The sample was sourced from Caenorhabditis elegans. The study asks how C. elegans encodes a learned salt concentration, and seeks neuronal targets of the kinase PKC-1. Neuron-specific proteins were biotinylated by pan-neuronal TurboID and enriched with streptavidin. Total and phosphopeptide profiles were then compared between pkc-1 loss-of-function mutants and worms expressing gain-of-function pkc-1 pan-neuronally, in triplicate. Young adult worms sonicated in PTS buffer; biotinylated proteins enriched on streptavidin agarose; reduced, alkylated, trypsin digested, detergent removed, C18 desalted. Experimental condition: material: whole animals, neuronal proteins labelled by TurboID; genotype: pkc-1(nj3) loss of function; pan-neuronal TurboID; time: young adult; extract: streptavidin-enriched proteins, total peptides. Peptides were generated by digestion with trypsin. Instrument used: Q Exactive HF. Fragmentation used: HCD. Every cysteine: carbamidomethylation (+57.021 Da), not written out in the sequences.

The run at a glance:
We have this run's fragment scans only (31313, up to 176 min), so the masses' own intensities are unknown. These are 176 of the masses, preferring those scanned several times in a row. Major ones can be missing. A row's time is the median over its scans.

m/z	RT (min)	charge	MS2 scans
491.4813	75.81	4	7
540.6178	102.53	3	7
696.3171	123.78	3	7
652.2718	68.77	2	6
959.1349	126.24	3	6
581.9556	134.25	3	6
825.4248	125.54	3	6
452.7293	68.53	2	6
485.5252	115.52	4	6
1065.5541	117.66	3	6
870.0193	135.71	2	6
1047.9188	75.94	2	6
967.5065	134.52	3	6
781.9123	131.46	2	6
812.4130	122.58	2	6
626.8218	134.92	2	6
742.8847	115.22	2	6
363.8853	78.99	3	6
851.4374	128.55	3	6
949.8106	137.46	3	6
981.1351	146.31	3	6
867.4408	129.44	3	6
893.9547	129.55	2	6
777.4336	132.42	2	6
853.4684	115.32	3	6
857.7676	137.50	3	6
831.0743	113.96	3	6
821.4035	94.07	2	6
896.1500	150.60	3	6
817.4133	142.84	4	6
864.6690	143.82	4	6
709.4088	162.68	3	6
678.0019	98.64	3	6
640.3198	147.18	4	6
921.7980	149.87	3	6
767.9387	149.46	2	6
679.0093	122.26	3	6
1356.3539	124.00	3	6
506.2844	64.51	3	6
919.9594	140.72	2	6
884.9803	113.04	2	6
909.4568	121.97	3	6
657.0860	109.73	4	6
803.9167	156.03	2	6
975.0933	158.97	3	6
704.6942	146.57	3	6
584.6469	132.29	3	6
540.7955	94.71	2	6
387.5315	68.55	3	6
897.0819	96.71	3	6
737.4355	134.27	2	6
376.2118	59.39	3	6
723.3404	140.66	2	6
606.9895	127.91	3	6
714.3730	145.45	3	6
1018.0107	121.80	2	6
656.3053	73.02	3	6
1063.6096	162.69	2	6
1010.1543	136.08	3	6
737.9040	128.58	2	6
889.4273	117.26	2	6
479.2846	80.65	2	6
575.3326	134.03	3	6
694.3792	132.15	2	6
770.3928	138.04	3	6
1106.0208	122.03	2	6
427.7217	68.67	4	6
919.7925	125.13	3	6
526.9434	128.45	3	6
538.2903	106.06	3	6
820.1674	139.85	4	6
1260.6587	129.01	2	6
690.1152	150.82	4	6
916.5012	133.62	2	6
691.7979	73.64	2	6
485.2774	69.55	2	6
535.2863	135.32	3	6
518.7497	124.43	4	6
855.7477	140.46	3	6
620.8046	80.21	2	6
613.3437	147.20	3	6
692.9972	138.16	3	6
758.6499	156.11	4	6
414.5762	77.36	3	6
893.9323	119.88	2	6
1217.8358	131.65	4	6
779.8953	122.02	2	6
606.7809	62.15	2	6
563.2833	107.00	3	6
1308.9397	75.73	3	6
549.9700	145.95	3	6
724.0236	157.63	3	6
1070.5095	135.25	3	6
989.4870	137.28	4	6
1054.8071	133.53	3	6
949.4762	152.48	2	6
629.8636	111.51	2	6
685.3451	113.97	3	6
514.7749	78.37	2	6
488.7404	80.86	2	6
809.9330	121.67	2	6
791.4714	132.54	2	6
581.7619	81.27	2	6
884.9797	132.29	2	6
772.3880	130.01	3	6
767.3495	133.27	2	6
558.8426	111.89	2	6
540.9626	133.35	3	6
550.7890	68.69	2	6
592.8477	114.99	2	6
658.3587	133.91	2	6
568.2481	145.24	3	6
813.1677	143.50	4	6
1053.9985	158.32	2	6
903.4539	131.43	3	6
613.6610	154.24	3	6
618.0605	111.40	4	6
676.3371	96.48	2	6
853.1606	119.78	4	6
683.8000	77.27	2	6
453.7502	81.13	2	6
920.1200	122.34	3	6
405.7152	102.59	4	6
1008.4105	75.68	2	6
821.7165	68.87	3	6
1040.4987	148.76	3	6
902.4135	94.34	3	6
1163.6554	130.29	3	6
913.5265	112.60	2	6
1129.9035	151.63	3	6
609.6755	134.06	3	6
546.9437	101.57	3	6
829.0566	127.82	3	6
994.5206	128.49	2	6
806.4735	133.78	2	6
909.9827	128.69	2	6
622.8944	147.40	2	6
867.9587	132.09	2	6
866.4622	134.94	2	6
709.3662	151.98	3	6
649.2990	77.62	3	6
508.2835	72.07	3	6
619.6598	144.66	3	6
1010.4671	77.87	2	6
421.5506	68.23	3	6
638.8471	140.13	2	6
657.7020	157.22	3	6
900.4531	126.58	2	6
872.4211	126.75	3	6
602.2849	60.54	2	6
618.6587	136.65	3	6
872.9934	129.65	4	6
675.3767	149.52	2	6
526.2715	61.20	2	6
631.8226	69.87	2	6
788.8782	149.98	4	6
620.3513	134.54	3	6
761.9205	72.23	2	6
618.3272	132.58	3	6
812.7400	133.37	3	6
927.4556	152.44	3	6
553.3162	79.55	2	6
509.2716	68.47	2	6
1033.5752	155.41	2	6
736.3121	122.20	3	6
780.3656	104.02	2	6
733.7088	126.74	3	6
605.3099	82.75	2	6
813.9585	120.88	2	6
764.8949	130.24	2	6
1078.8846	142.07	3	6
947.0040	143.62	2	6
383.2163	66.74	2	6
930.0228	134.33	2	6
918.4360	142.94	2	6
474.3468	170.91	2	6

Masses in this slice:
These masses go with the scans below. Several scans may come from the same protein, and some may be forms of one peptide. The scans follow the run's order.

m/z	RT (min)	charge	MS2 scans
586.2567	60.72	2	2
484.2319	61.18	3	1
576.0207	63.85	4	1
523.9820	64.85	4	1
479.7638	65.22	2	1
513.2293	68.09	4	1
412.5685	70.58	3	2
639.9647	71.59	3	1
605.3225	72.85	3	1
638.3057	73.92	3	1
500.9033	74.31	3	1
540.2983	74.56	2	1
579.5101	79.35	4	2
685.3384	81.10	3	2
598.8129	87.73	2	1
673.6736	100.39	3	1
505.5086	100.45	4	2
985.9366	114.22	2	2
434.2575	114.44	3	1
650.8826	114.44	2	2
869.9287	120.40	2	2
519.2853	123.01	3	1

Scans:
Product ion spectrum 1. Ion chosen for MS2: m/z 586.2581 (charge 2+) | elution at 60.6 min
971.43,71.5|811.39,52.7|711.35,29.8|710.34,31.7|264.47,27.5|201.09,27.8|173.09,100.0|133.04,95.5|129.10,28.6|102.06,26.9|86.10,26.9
Fragment matches: y6+ at 710.34 | y7+ at 811.39 | y8+ at 971.43 | b2+ at 201.09 | a2+ at 173.09 | immonium E at 102.06 | immonium C(cam) at 133.04
ID: AECTAETAYR
ID confidence: 90%
Could also be: none close
From: Malic enzyme (men-1, Q9U296)

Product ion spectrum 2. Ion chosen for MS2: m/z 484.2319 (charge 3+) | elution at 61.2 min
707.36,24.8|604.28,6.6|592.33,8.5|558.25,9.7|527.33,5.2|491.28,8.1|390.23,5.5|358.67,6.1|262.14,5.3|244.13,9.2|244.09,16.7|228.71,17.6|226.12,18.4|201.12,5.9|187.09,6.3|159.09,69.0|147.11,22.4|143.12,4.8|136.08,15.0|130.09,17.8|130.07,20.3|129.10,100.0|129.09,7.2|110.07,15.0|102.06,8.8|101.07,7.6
Fragment matches: y1+ at 147.11 | y2+ at 262.14 | y3+ at 390.23 | y4+ at 491.28 | y5+ at 592.33 | y6+ at 707.36 | y11++ at 604.28 | b2+ at 244.13 | b6+ at 558.25 | y1-H2O+ at 129.10 | y1-NH3+ at 130.09 | b2-H2O+ at 226.12 | internal AGD at 244.09 | immonium W at 159.09
ID: DKAGDAWDTTKDK
ID confidence: 99%
Could also be: none close
From: Plant Late Embryo Abundant (LEA) related (lea-1, H2FLL1)

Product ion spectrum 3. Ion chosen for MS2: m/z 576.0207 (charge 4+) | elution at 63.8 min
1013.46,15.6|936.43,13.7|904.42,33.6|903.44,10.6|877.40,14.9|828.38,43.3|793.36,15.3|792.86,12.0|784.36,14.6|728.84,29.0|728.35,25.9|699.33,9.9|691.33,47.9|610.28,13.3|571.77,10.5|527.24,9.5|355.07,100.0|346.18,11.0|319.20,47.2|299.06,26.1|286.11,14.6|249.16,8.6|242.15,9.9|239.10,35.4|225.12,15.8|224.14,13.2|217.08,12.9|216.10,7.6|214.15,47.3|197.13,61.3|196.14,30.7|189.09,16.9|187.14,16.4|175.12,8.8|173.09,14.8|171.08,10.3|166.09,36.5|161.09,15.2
Fragment matches: y3+ at 319.20 | y7+ at 691.33 | y8+ at 828.38 | y10+ at 1013.46 | y11++ at 571.77 | y14++ at 728.35 | y15++ at 792.86 | y18++ at 936.43 | b2+ at 242.15 | y15-NH3++ at 784.36 | b2-H2O+ at 224.14 | b2-NH3+ at 225.12 | b5-H2O+ at 527.24 | b7-H2O+ at 699.33 | b14-NH3++ at 728.84 | a2+ at 214.15 | internal TS-CO at 161.09 | internal TS-H2O at 171.08 | internal TA at 173.09 | internal TS at 189.09 | internal DT at 217.08 | y15++ isotope at 793.36
ID: QLTSDTAENAKENAHDAADTAK
ID confidence: 90%
Could also be: none close
From: Plant Late Embryo Abundant (LEA) related (lea-1, H2FLL1)

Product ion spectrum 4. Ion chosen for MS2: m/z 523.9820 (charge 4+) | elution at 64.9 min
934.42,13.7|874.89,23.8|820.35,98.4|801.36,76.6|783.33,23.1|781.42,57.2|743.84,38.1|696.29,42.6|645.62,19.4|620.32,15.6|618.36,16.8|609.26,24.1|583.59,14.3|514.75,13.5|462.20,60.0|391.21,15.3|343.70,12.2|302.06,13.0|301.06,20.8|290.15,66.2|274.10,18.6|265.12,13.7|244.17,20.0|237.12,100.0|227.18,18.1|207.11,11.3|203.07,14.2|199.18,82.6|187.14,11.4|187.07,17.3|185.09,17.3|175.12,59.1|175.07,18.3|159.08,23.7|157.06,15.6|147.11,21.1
Fragment matches: y1+ at 147.11 | y9+ at 934.42 | y14++ at 743.84 | y15++ at 801.36 | y16++ at 874.89 | y16+++ at 583.59 | y18+++ at 645.62 | b2+ at 159.08 | b3+ at 274.10
ID: ASDAFDSAKEHGEDAQESAK
ID confidence: 90%
Could also be: none close
From: Plant Late Embryo Abundant (LEA) related (lea-1, H2FLL1)

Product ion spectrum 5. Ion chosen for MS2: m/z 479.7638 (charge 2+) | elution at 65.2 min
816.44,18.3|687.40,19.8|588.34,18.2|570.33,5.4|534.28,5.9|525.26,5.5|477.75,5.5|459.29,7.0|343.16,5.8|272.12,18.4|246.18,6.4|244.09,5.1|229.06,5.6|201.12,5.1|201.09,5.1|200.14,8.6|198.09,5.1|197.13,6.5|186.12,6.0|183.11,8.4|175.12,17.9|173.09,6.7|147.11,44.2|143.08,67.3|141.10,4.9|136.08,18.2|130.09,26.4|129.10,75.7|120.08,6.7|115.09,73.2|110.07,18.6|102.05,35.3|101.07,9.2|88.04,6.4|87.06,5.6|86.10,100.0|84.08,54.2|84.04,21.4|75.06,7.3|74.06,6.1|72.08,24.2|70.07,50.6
Fragment matches: y1+ at 147.11 | y2+ at 246.18 | y4+ at 459.29 | y5+ at 588.34 | y6+ at 687.40 | y7+ at 816.44 | b2+ at 143.08 | b3+ at 272.12 | y1-H2O+ at 129.10 | y1-NH3+ at 130.09 | y5-H2O+ at 570.33 | a2+ at 115.09 | internal VEN at 343.16 | immonium V at 72.08 | immonium E-H2O at 84.04 | immonium K-NH3 at 84.08 | immonium N at 87.06 | immonium E at 102.05
ID: AAEVENVVK
ID confidence: 99%
Could also be: none close
From: Plant Late Embryo Abundant (LEA) related (lea-1, H2FLL1)

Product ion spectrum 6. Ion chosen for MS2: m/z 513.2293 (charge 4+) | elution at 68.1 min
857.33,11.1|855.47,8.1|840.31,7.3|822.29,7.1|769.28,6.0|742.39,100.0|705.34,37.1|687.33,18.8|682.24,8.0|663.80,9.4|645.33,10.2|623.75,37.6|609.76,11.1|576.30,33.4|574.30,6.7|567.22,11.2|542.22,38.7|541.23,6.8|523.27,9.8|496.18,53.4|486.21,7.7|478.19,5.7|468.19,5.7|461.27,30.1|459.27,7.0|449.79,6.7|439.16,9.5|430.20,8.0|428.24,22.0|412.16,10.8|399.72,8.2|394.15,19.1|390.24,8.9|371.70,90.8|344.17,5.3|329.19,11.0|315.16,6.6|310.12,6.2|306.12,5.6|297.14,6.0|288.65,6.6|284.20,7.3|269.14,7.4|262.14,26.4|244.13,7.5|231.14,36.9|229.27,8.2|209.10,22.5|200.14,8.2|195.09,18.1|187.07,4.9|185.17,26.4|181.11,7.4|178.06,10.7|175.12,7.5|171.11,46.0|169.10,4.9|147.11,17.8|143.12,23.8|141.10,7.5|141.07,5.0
Fragment matches: y1+ at 147.11 | y2+ at 262.14 | y3+ at 390.24 | y4+ at 461.27 | y4++ at 231.14 | y5+ at 576.30 | y5++ at 288.65 | y6+ at 705.34 | b2+ at 209.10 | b4+ at 439.16 | b5+ at 496.18 | b6+ at 567.22 | b7+ at 682.24 | b8+ at 769.28 | b9+ at 840.31 | b11++ at 542.22 | b12++ at 623.75 | y2-H2O+ at 244.13 | y6-H2O+ at 687.33 | y6-H2O++ at 344.17 | b3-H2O+ at 306.12 | a2+ at 181.11 | a5+ at 468.19 | internal AD at 187.07 | internal AK at 200.14 | internal AKD at 315.16 | internal DAKD at 430.20
ID: HADDGADSAKDYVEDAKDK
ID confidence: 99%
Could also be: none close
From: Plant Late Embryo Abundant (LEA) related (lea-1, H2FLL1)

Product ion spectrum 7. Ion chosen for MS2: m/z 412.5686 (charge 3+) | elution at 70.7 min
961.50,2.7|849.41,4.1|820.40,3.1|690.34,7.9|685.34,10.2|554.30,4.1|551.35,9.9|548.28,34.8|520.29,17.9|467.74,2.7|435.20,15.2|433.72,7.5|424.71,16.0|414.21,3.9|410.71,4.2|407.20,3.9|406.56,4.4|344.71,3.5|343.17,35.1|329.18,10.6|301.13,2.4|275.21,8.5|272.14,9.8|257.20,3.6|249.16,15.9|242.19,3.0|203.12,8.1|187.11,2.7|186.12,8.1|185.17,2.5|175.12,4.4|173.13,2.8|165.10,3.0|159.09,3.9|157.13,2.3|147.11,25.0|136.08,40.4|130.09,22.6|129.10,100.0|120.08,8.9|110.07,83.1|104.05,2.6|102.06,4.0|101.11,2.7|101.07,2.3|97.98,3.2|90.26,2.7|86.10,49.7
Fragment matches: y1+ at 147.11 | y2+ at 275.21 | y4+ at 551.35 | y5++ at 344.71 | b2+ at 272.14 | b3+ at 435.20 | b4+ at 548.28 | b5+ at 685.34 | b5++ at 343.17 | b6++ at 424.71 | y1-H2O+ at 129.10 | y1-NH3+ at 130.09 | y2-H2O+ at 257.20 | a3+ at 407.20 | a4+ at 520.29 | parent-H2O+++ at 406.56 | internal IK at 242.19 | internal HY at 301.13 | internal YLH at 414.21 | immonium L/I at 86.10 | immonium K at 101.11 | immonium H at 110.07 | immonium Y at 136.08
ID: RDYLHYIKK
ID confidence: 99%
Could also be: none close
From: Small ribosomal subunit protein uS17 (rps-11, Q20206)

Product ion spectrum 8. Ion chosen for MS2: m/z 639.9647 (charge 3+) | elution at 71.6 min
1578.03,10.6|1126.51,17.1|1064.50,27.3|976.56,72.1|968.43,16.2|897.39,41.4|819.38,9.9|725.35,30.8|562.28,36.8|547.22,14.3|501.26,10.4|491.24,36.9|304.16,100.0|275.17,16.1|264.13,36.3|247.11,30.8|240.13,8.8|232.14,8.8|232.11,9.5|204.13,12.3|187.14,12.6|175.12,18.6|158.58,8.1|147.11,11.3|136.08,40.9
Fragment matches: y1+ at 147.11 | y2+ at 204.13 | y3+ at 275.17 | y5+ at 491.24 | y6+ at 562.28 | y7+ at 725.35 | y9+ at 897.39 | y10+ at 968.43 | y12+ at 1126.51 | b5-H2O+ at 547.22 | a2+ at 264.13 | immonium Y at 136.08
ID: QYASDKVSAAGDYASEAGK
ID confidence: 99%
Could also be: none close
From: Plant Late Embryo Abundant (LEA) related (lea-1, H2FLL1)

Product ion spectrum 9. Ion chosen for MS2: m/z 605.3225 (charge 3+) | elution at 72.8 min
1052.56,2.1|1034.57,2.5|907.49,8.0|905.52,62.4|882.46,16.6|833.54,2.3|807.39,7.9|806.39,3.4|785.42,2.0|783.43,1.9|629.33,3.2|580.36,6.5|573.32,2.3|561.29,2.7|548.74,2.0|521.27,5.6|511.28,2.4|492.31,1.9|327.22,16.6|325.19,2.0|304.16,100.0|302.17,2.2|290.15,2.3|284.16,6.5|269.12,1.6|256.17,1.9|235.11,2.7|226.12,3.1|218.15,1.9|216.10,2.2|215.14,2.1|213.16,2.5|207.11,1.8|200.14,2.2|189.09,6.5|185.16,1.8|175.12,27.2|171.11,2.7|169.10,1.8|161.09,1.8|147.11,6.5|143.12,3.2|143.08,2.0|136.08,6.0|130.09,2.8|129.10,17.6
Fragment matches: -
ID: unknown

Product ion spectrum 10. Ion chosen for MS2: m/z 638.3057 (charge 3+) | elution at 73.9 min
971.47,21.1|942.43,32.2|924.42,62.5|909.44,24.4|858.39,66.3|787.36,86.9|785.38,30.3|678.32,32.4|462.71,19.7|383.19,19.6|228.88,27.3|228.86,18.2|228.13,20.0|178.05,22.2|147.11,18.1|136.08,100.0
Fragment matches: y1+ at 147.11 | y7+ at 787.36 | y8+ at 858.39 | y9+ at 971.47 | b6+ at 678.32 | b8+ at 942.43 | b8-H2O+ at 924.42 | b8-H2O++ at 462.71 | immonium Y at 136.08
ID: SDHPIQYTLAGEESHTK
ID confidence: 90%
Could also be: none close
From: serine--tRNA ligase (sars-2, G5EF77)

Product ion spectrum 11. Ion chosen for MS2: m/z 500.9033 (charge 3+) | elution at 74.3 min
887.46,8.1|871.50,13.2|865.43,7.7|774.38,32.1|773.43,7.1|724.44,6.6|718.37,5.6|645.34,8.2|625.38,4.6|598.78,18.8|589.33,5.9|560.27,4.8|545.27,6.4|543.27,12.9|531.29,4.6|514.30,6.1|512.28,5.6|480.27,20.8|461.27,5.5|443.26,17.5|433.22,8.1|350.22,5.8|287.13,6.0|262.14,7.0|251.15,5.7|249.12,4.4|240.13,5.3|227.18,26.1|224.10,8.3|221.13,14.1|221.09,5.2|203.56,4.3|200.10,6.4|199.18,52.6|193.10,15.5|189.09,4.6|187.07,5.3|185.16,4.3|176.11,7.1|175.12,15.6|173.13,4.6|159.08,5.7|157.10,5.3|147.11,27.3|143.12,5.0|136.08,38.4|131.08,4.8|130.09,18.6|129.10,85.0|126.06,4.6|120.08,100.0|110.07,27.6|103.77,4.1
Fragment matches: y1+ at 147.11 | y2+ at 262.14 | y4+ at 461.27 | y5+ at 589.33 | y6+ at 718.37 | y7+ at 865.43 | y7++ at 433.22 | y9++ at 543.27 | y1-H2O+ at 129.10 | y1-NH3+ at 130.09 | y4-H2O+ at 443.26 | y10-NH3++ at 598.78 | a2+ at 189.09 | internal SAQ at 287.13 | immonium F at 120.08 | immonium Y at 136.08
ID: ESAQGYFEQAKDK
ID confidence: 99%
Could also be: none close
From: Plant Late Embryo Abundant (LEA) related (lea-1, H2FLL1)
Probable second peptide in the scan: ILEMAPAGAK (2+), giving b2+ at 227.18 | y6+ at 514.30 | y7+ at 645.34 | y8+ at 774.38 | y9+ at 887.46

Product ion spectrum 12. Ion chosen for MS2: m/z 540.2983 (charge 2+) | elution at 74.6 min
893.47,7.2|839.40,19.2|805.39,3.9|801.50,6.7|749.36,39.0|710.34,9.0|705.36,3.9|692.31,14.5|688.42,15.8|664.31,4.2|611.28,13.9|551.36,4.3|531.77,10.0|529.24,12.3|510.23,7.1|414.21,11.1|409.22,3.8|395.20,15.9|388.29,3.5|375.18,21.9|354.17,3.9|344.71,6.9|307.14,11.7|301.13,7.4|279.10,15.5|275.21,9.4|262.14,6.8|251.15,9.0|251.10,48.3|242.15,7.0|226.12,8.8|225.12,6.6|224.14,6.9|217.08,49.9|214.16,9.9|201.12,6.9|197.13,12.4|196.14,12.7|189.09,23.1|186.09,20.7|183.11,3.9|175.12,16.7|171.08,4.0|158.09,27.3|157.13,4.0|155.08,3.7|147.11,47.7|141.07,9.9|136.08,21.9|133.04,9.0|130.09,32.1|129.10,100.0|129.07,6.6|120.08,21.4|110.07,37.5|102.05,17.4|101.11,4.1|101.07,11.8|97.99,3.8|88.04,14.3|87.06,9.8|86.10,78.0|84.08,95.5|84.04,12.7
Against scan 7, this peptide measures about 156.10 Da lighter. Recurring here: that scan's y1+, y2+, y4+ and y5++. Shifted by that mass: scan 7's b3+ to 279.10 (b2+ here), b5+ to 529.24 (b4+ here).
Fragment matches: y1+ at 147.11 | y2+ at 275.21 | y3+ at 388.29 | y4+ at 551.36 | y5+ at 688.42 | y5++ at 344.71 | y6+ at 801.50 | b2+ at 279.10 | b4+ at 529.24 | b5+ at 692.31 | b6+ at 805.39 | y1-H2O+ at 129.10 | y1-NH3+ at 130.09 | a1+ at 88.04 | a2+ at 251.10 | a5+ at 664.31 | internal YLH at 414.21 | immonium K-NH3 at 84.08 | immonium L/I at 86.10 | immonium K at 101.11 | immonium H at 110.07 | immonium Y at 136.08
ID: DYLHYIKK
ID confidence: 99%
Could also be: none close
From: Small ribosomal subunit protein uS17 (rps-11, Q20206)

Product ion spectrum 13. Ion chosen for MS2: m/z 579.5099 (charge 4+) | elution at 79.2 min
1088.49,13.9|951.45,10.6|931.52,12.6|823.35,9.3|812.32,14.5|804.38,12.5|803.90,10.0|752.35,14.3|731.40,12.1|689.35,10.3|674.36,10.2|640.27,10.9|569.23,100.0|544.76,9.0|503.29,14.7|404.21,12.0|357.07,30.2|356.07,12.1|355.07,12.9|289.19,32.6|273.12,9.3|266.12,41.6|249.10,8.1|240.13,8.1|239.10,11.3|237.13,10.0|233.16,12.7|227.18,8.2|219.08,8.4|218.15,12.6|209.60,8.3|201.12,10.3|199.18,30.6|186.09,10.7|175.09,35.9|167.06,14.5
Fragment matches: y2+ at 218.15 | y3+ at 289.19 | y4+ at 404.21 | y7+ at 689.35 | y9+ at 951.45 | y10+ at 1088.49 | y10++ at 544.76 | y14++ at 752.35 | b2+ at 266.12 | b5+ at 569.23 | b6+ at 640.27 | b8+ at 812.32 | y2-NH3+ at 201.12 | b2-NH3+ at 249.10 | b3-H2O++ at 175.09
ID: HQTSDAGDSAEKHFDDAVDAAK
ID confidence: 99%
Could also be: none close
From: Plant Late Embryo Abundant (LEA) related (lea-1, H2FLL1)

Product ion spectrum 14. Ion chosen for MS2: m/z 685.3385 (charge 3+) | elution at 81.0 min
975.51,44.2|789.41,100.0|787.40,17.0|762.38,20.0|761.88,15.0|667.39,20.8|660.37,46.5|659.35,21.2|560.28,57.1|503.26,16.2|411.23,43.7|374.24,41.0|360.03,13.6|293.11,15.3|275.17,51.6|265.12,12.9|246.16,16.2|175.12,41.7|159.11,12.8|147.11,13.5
Fragment matches: y1+ at 147.11 | y3+ at 275.17 | y4+ at 374.24 | y7+ at 660.37 | y8+ at 789.41 | y10+ at 975.51 | b8+ at 787.40 | internal YE-CO at 265.12 | internal YE at 293.11
ID: VKDTANSAYESVENTAVGAK
ID confidence: 90%
Could also be: none close
From: Plant Late Embryo Abundant (LEA) related (lea-1, H2FLL1)

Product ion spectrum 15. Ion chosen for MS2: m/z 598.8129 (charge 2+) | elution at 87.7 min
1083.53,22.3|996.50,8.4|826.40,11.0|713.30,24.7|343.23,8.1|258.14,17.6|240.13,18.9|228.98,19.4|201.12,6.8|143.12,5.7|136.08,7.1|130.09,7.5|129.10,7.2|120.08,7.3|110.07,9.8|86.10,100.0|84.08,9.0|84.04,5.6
Fragment matches: y9+ at 996.50 | y10+ at 1083.53 | b2+ at 201.12 | b3+ at 258.14 | y1-H2O+ at 129.10 | y1-NH3+ at 130.09 | b3-H2O+ at 240.13 | immonium E-H2O at 84.04 | immonium K-NH3 at 84.08 | immonium L/I at 86.10 | immonium Y at 136.08
ID: ISGAYDSVKEK
ID confidence: 75%
Could also be: other (prob. 25%)
From: Plant Late Embryo Abundant (LEA) related (lea-1, H2FLL1), if the peptide is right

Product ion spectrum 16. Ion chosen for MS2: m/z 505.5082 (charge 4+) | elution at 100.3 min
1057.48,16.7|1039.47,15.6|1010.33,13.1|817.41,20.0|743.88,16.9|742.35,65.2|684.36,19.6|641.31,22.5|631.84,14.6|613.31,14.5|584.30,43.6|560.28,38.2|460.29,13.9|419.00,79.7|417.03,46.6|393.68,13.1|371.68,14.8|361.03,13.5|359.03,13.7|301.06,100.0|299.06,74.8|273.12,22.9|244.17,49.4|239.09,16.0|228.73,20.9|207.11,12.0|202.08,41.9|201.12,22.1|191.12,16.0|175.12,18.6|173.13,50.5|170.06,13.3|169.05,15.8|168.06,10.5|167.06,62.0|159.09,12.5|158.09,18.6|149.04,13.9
Fragment matches: y6+ at 641.31 | y7+ at 742.35 | y7++ at 371.68 | y10+ at 1057.48 | y14++ at 743.88 | y15++ at 817.41 | b2+ at 201.12 | y10-H2O+ at 1039.47 | y13-H2O++ at 684.36 | a2+ at 173.13 | internal SNA at 273.12
ID: ISNAFTSLKDSITGDNAHK
ID confidence: 90%
Could also be: none close
From: Plant Late Embryo Abundant (LEA) related (lea-1, H2FLL1)

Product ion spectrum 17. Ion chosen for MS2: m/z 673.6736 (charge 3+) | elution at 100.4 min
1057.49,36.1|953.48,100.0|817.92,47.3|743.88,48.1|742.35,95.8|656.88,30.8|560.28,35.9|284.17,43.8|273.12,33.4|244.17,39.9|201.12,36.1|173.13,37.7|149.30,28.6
The same neutral mass as scan 16, at another charge and at about the same time. The peaks in common include scan 16's b2+, y7+, y10+ and y14++.
Fragment matches: y2+ at 284.17 | y7+ at 742.35 | y10+ at 1057.49 | y14++ at 743.88 | y18++ at 953.48 | b2+ at 201.12 | a2+ at 173.13 | internal SNA at 273.12
ID: ISNAFTSLKDSITGDNAHK
ID confidence: 90%
Could also be: none close
From: Plant Late Embryo Abundant (LEA) related (lea-1, H2FLL1)

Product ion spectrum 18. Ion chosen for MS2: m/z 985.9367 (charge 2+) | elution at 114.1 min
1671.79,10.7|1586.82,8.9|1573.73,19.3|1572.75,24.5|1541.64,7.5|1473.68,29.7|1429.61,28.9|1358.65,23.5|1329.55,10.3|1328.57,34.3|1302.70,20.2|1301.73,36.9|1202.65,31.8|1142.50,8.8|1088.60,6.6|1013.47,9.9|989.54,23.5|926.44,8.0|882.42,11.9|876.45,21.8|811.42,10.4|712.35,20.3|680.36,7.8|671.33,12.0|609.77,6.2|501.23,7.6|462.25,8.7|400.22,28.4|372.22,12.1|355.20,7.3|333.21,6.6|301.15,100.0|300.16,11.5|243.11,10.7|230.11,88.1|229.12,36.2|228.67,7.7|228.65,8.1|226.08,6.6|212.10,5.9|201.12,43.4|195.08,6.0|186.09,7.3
Fragment matches: y3+ at 333.21 | y4+ at 462.25 | y6+ at 680.36 | y8+ at 882.42 | y9+ at 1013.47 | y10+ at 1142.50 | y12+ at 1328.57 | y13+ at 1429.61 | b2+ at 229.12 | b3+ at 300.16 | a2+ at 201.12
ID: DLANQTGEEMSDAFESVK
ID confidence: 99%
Could also be: none close
From: Plant Late Embryo Abundant (LEA) related (lea-1, H2FLL1)

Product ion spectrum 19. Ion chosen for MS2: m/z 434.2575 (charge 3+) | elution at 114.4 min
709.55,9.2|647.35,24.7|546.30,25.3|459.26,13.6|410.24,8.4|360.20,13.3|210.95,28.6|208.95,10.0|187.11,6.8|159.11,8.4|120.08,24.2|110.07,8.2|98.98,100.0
Fragment matches: y3+ at 360.20 | y4+ at 459.26 | y5+ at 546.30 | y6+ at 647.35
ID: LSVLGAITSVQGR
ID confidence: 90%
Could also be: none close
From: Eukaryotic peptide chain release factor subunit 1 (erfa-1, O16520)

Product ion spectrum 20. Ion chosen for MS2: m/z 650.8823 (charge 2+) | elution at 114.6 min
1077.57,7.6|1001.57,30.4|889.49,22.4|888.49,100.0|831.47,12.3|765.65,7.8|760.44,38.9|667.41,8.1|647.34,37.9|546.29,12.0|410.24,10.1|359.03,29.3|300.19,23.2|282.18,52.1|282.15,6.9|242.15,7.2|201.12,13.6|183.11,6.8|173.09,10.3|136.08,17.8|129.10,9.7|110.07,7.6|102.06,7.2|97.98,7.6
Fragment matches: y5+ at 546.29 | y6+ at 647.34 | y7+ at 760.44 | y8+ at 831.47 | y9+ at 888.49 | y10+ at 1001.57 | b2+ at 201.12 | b3+ at 300.19 | b2-H2O+ at 183.11 | b3-H2O+ at 282.18 | internal LGA at 242.15
ID: LSVLGAITSVQGR
ID confidence: 99%
Could also be: none close
From: Eukaryotic peptide chain release factor subunit 1 (erfa-1, O16520)

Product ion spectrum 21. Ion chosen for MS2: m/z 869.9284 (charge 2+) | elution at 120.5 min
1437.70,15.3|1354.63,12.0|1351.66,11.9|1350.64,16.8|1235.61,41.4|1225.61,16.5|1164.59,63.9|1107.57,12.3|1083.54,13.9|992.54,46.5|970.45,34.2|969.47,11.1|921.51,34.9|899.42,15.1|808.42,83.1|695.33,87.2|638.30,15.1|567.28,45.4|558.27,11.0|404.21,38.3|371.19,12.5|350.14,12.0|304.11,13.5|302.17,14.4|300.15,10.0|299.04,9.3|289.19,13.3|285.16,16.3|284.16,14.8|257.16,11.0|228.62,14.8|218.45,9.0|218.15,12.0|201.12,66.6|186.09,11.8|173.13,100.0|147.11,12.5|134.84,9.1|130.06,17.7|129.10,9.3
Fragment matches: y1+ at 147.11 | y2+ at 218.15 | y3+ at 289.19 | y4+ at 404.21 | y5+ at 567.28 | y6+ at 638.30 | y7+ at 695.33 | y8+ at 808.42 | y9+ at 921.51 | y10+ at 992.54 | y11+ at 1107.57 | y12+ at 1164.59 | y13+ at 1235.61 | y14+ at 1350.64 | y15+ at 1437.70 | b2+ at 201.12 | b3+ at 302.17 | y1-H2O+ at 129.10 | b3-H2O+ at 284.16 | b4-H2O+ at 371.19 | b12-H2O+ at 1083.54 | a2+ at 173.13 | internal DAI at 300.15 | internal TSD at 304.11 | internal AYD at 350.14
ID: SLTSDAGDAILGAYDAAK
ID confidence: 99%
Could also be: none close
From: Plant Late Embryo Abundant (LEA) related (lea-1, H2FLL1)

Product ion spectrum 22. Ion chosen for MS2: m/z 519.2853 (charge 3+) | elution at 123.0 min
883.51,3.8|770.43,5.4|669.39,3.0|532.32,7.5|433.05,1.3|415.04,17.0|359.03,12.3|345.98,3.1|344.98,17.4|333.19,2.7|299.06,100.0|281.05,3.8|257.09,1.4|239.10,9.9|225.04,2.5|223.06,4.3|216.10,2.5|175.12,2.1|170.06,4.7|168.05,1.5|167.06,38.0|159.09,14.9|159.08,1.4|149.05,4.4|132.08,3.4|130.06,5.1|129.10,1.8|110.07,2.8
Fragment matches: y1+ at 175.12 | y4+ at 532.32 | y5+ at 669.39 | y6+ at 770.43 | y7+ at 883.51 | immonium H at 110.07 | immonium W at 159.09
ID: WSASQLLTHPFLR
ID confidence: 90%
Could also be: none close
From: Serine/threonine-protein kinase pak-1 (pak-1, Q17850)

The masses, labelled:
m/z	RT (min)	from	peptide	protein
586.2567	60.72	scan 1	AECTAETAYR	men-1
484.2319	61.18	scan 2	DKAGDAWDTTKDK	lea-1
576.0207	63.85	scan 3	QLTSDTAENAKENAHDAADTAK	lea-1
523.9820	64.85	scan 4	ASDAFDSAKEHGEDAQESAK	lea-1
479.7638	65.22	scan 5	AAEVENVVK	lea-1
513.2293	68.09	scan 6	HADDGADSAKDYVEDAKDK	lea-1
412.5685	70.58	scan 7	RDYLHYIKK	rps-11
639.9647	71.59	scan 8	QYASDKVSAAGDYASEAGK	lea-1
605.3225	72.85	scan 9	unknown	-
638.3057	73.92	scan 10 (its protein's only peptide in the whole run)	SDHPIQYTLAGEESHTK	sars-2 (rests on one peptide)
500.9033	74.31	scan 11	ESAQGYFEQAKDK	lea-1
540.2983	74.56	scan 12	DYLHYIKK	rps-11
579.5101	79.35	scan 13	HQTSDAGDSAEKHFDDAVDAAK	lea-1
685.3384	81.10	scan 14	VKDTANSAYESVENTAVGAK	lea-1
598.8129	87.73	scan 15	ISGAYDSVKEK (uncertain)	lea-1, if the peptide is right
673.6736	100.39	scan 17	ISNAFTSLKDSITGDNAHK	lea-1
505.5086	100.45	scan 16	ISNAFTSLKDSITGDNAHK	lea-1
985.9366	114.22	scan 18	DLANQTGEEMSDAFESVK	lea-1
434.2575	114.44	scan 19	LSVLGAITSVQGR	erfa-1
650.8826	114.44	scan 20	LSVLGAITSVQGR	erfa-1
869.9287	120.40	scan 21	SLTSDAGDAILGAYDAAK	lea-1
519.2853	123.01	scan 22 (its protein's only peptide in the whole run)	WSASQLLTHPFLR	pak-1 (rests on one peptide)

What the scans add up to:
- Scans 2, 3, 4, 5, 6, 8, 11, 13, 14, 16, 17, 18 and 21: 12 peptides of Plant Late Embryo Abundant (LEA) related (lea-1, H2FLL1). These scans cover residues 95-114, 137-155, 186-204, 240-279, 422-434, 848-869, 899-916, 940-958, 1010-1029, 1055-1067 and 1272-1280 of its 1397 residues. Scan 15 may belong here too.
- Scans 7 and 12: 2 peptides of Small ribosomal subunit protein uS17 (rps-11, Q20206). These scans cover residues 87-95 of its 155 residues.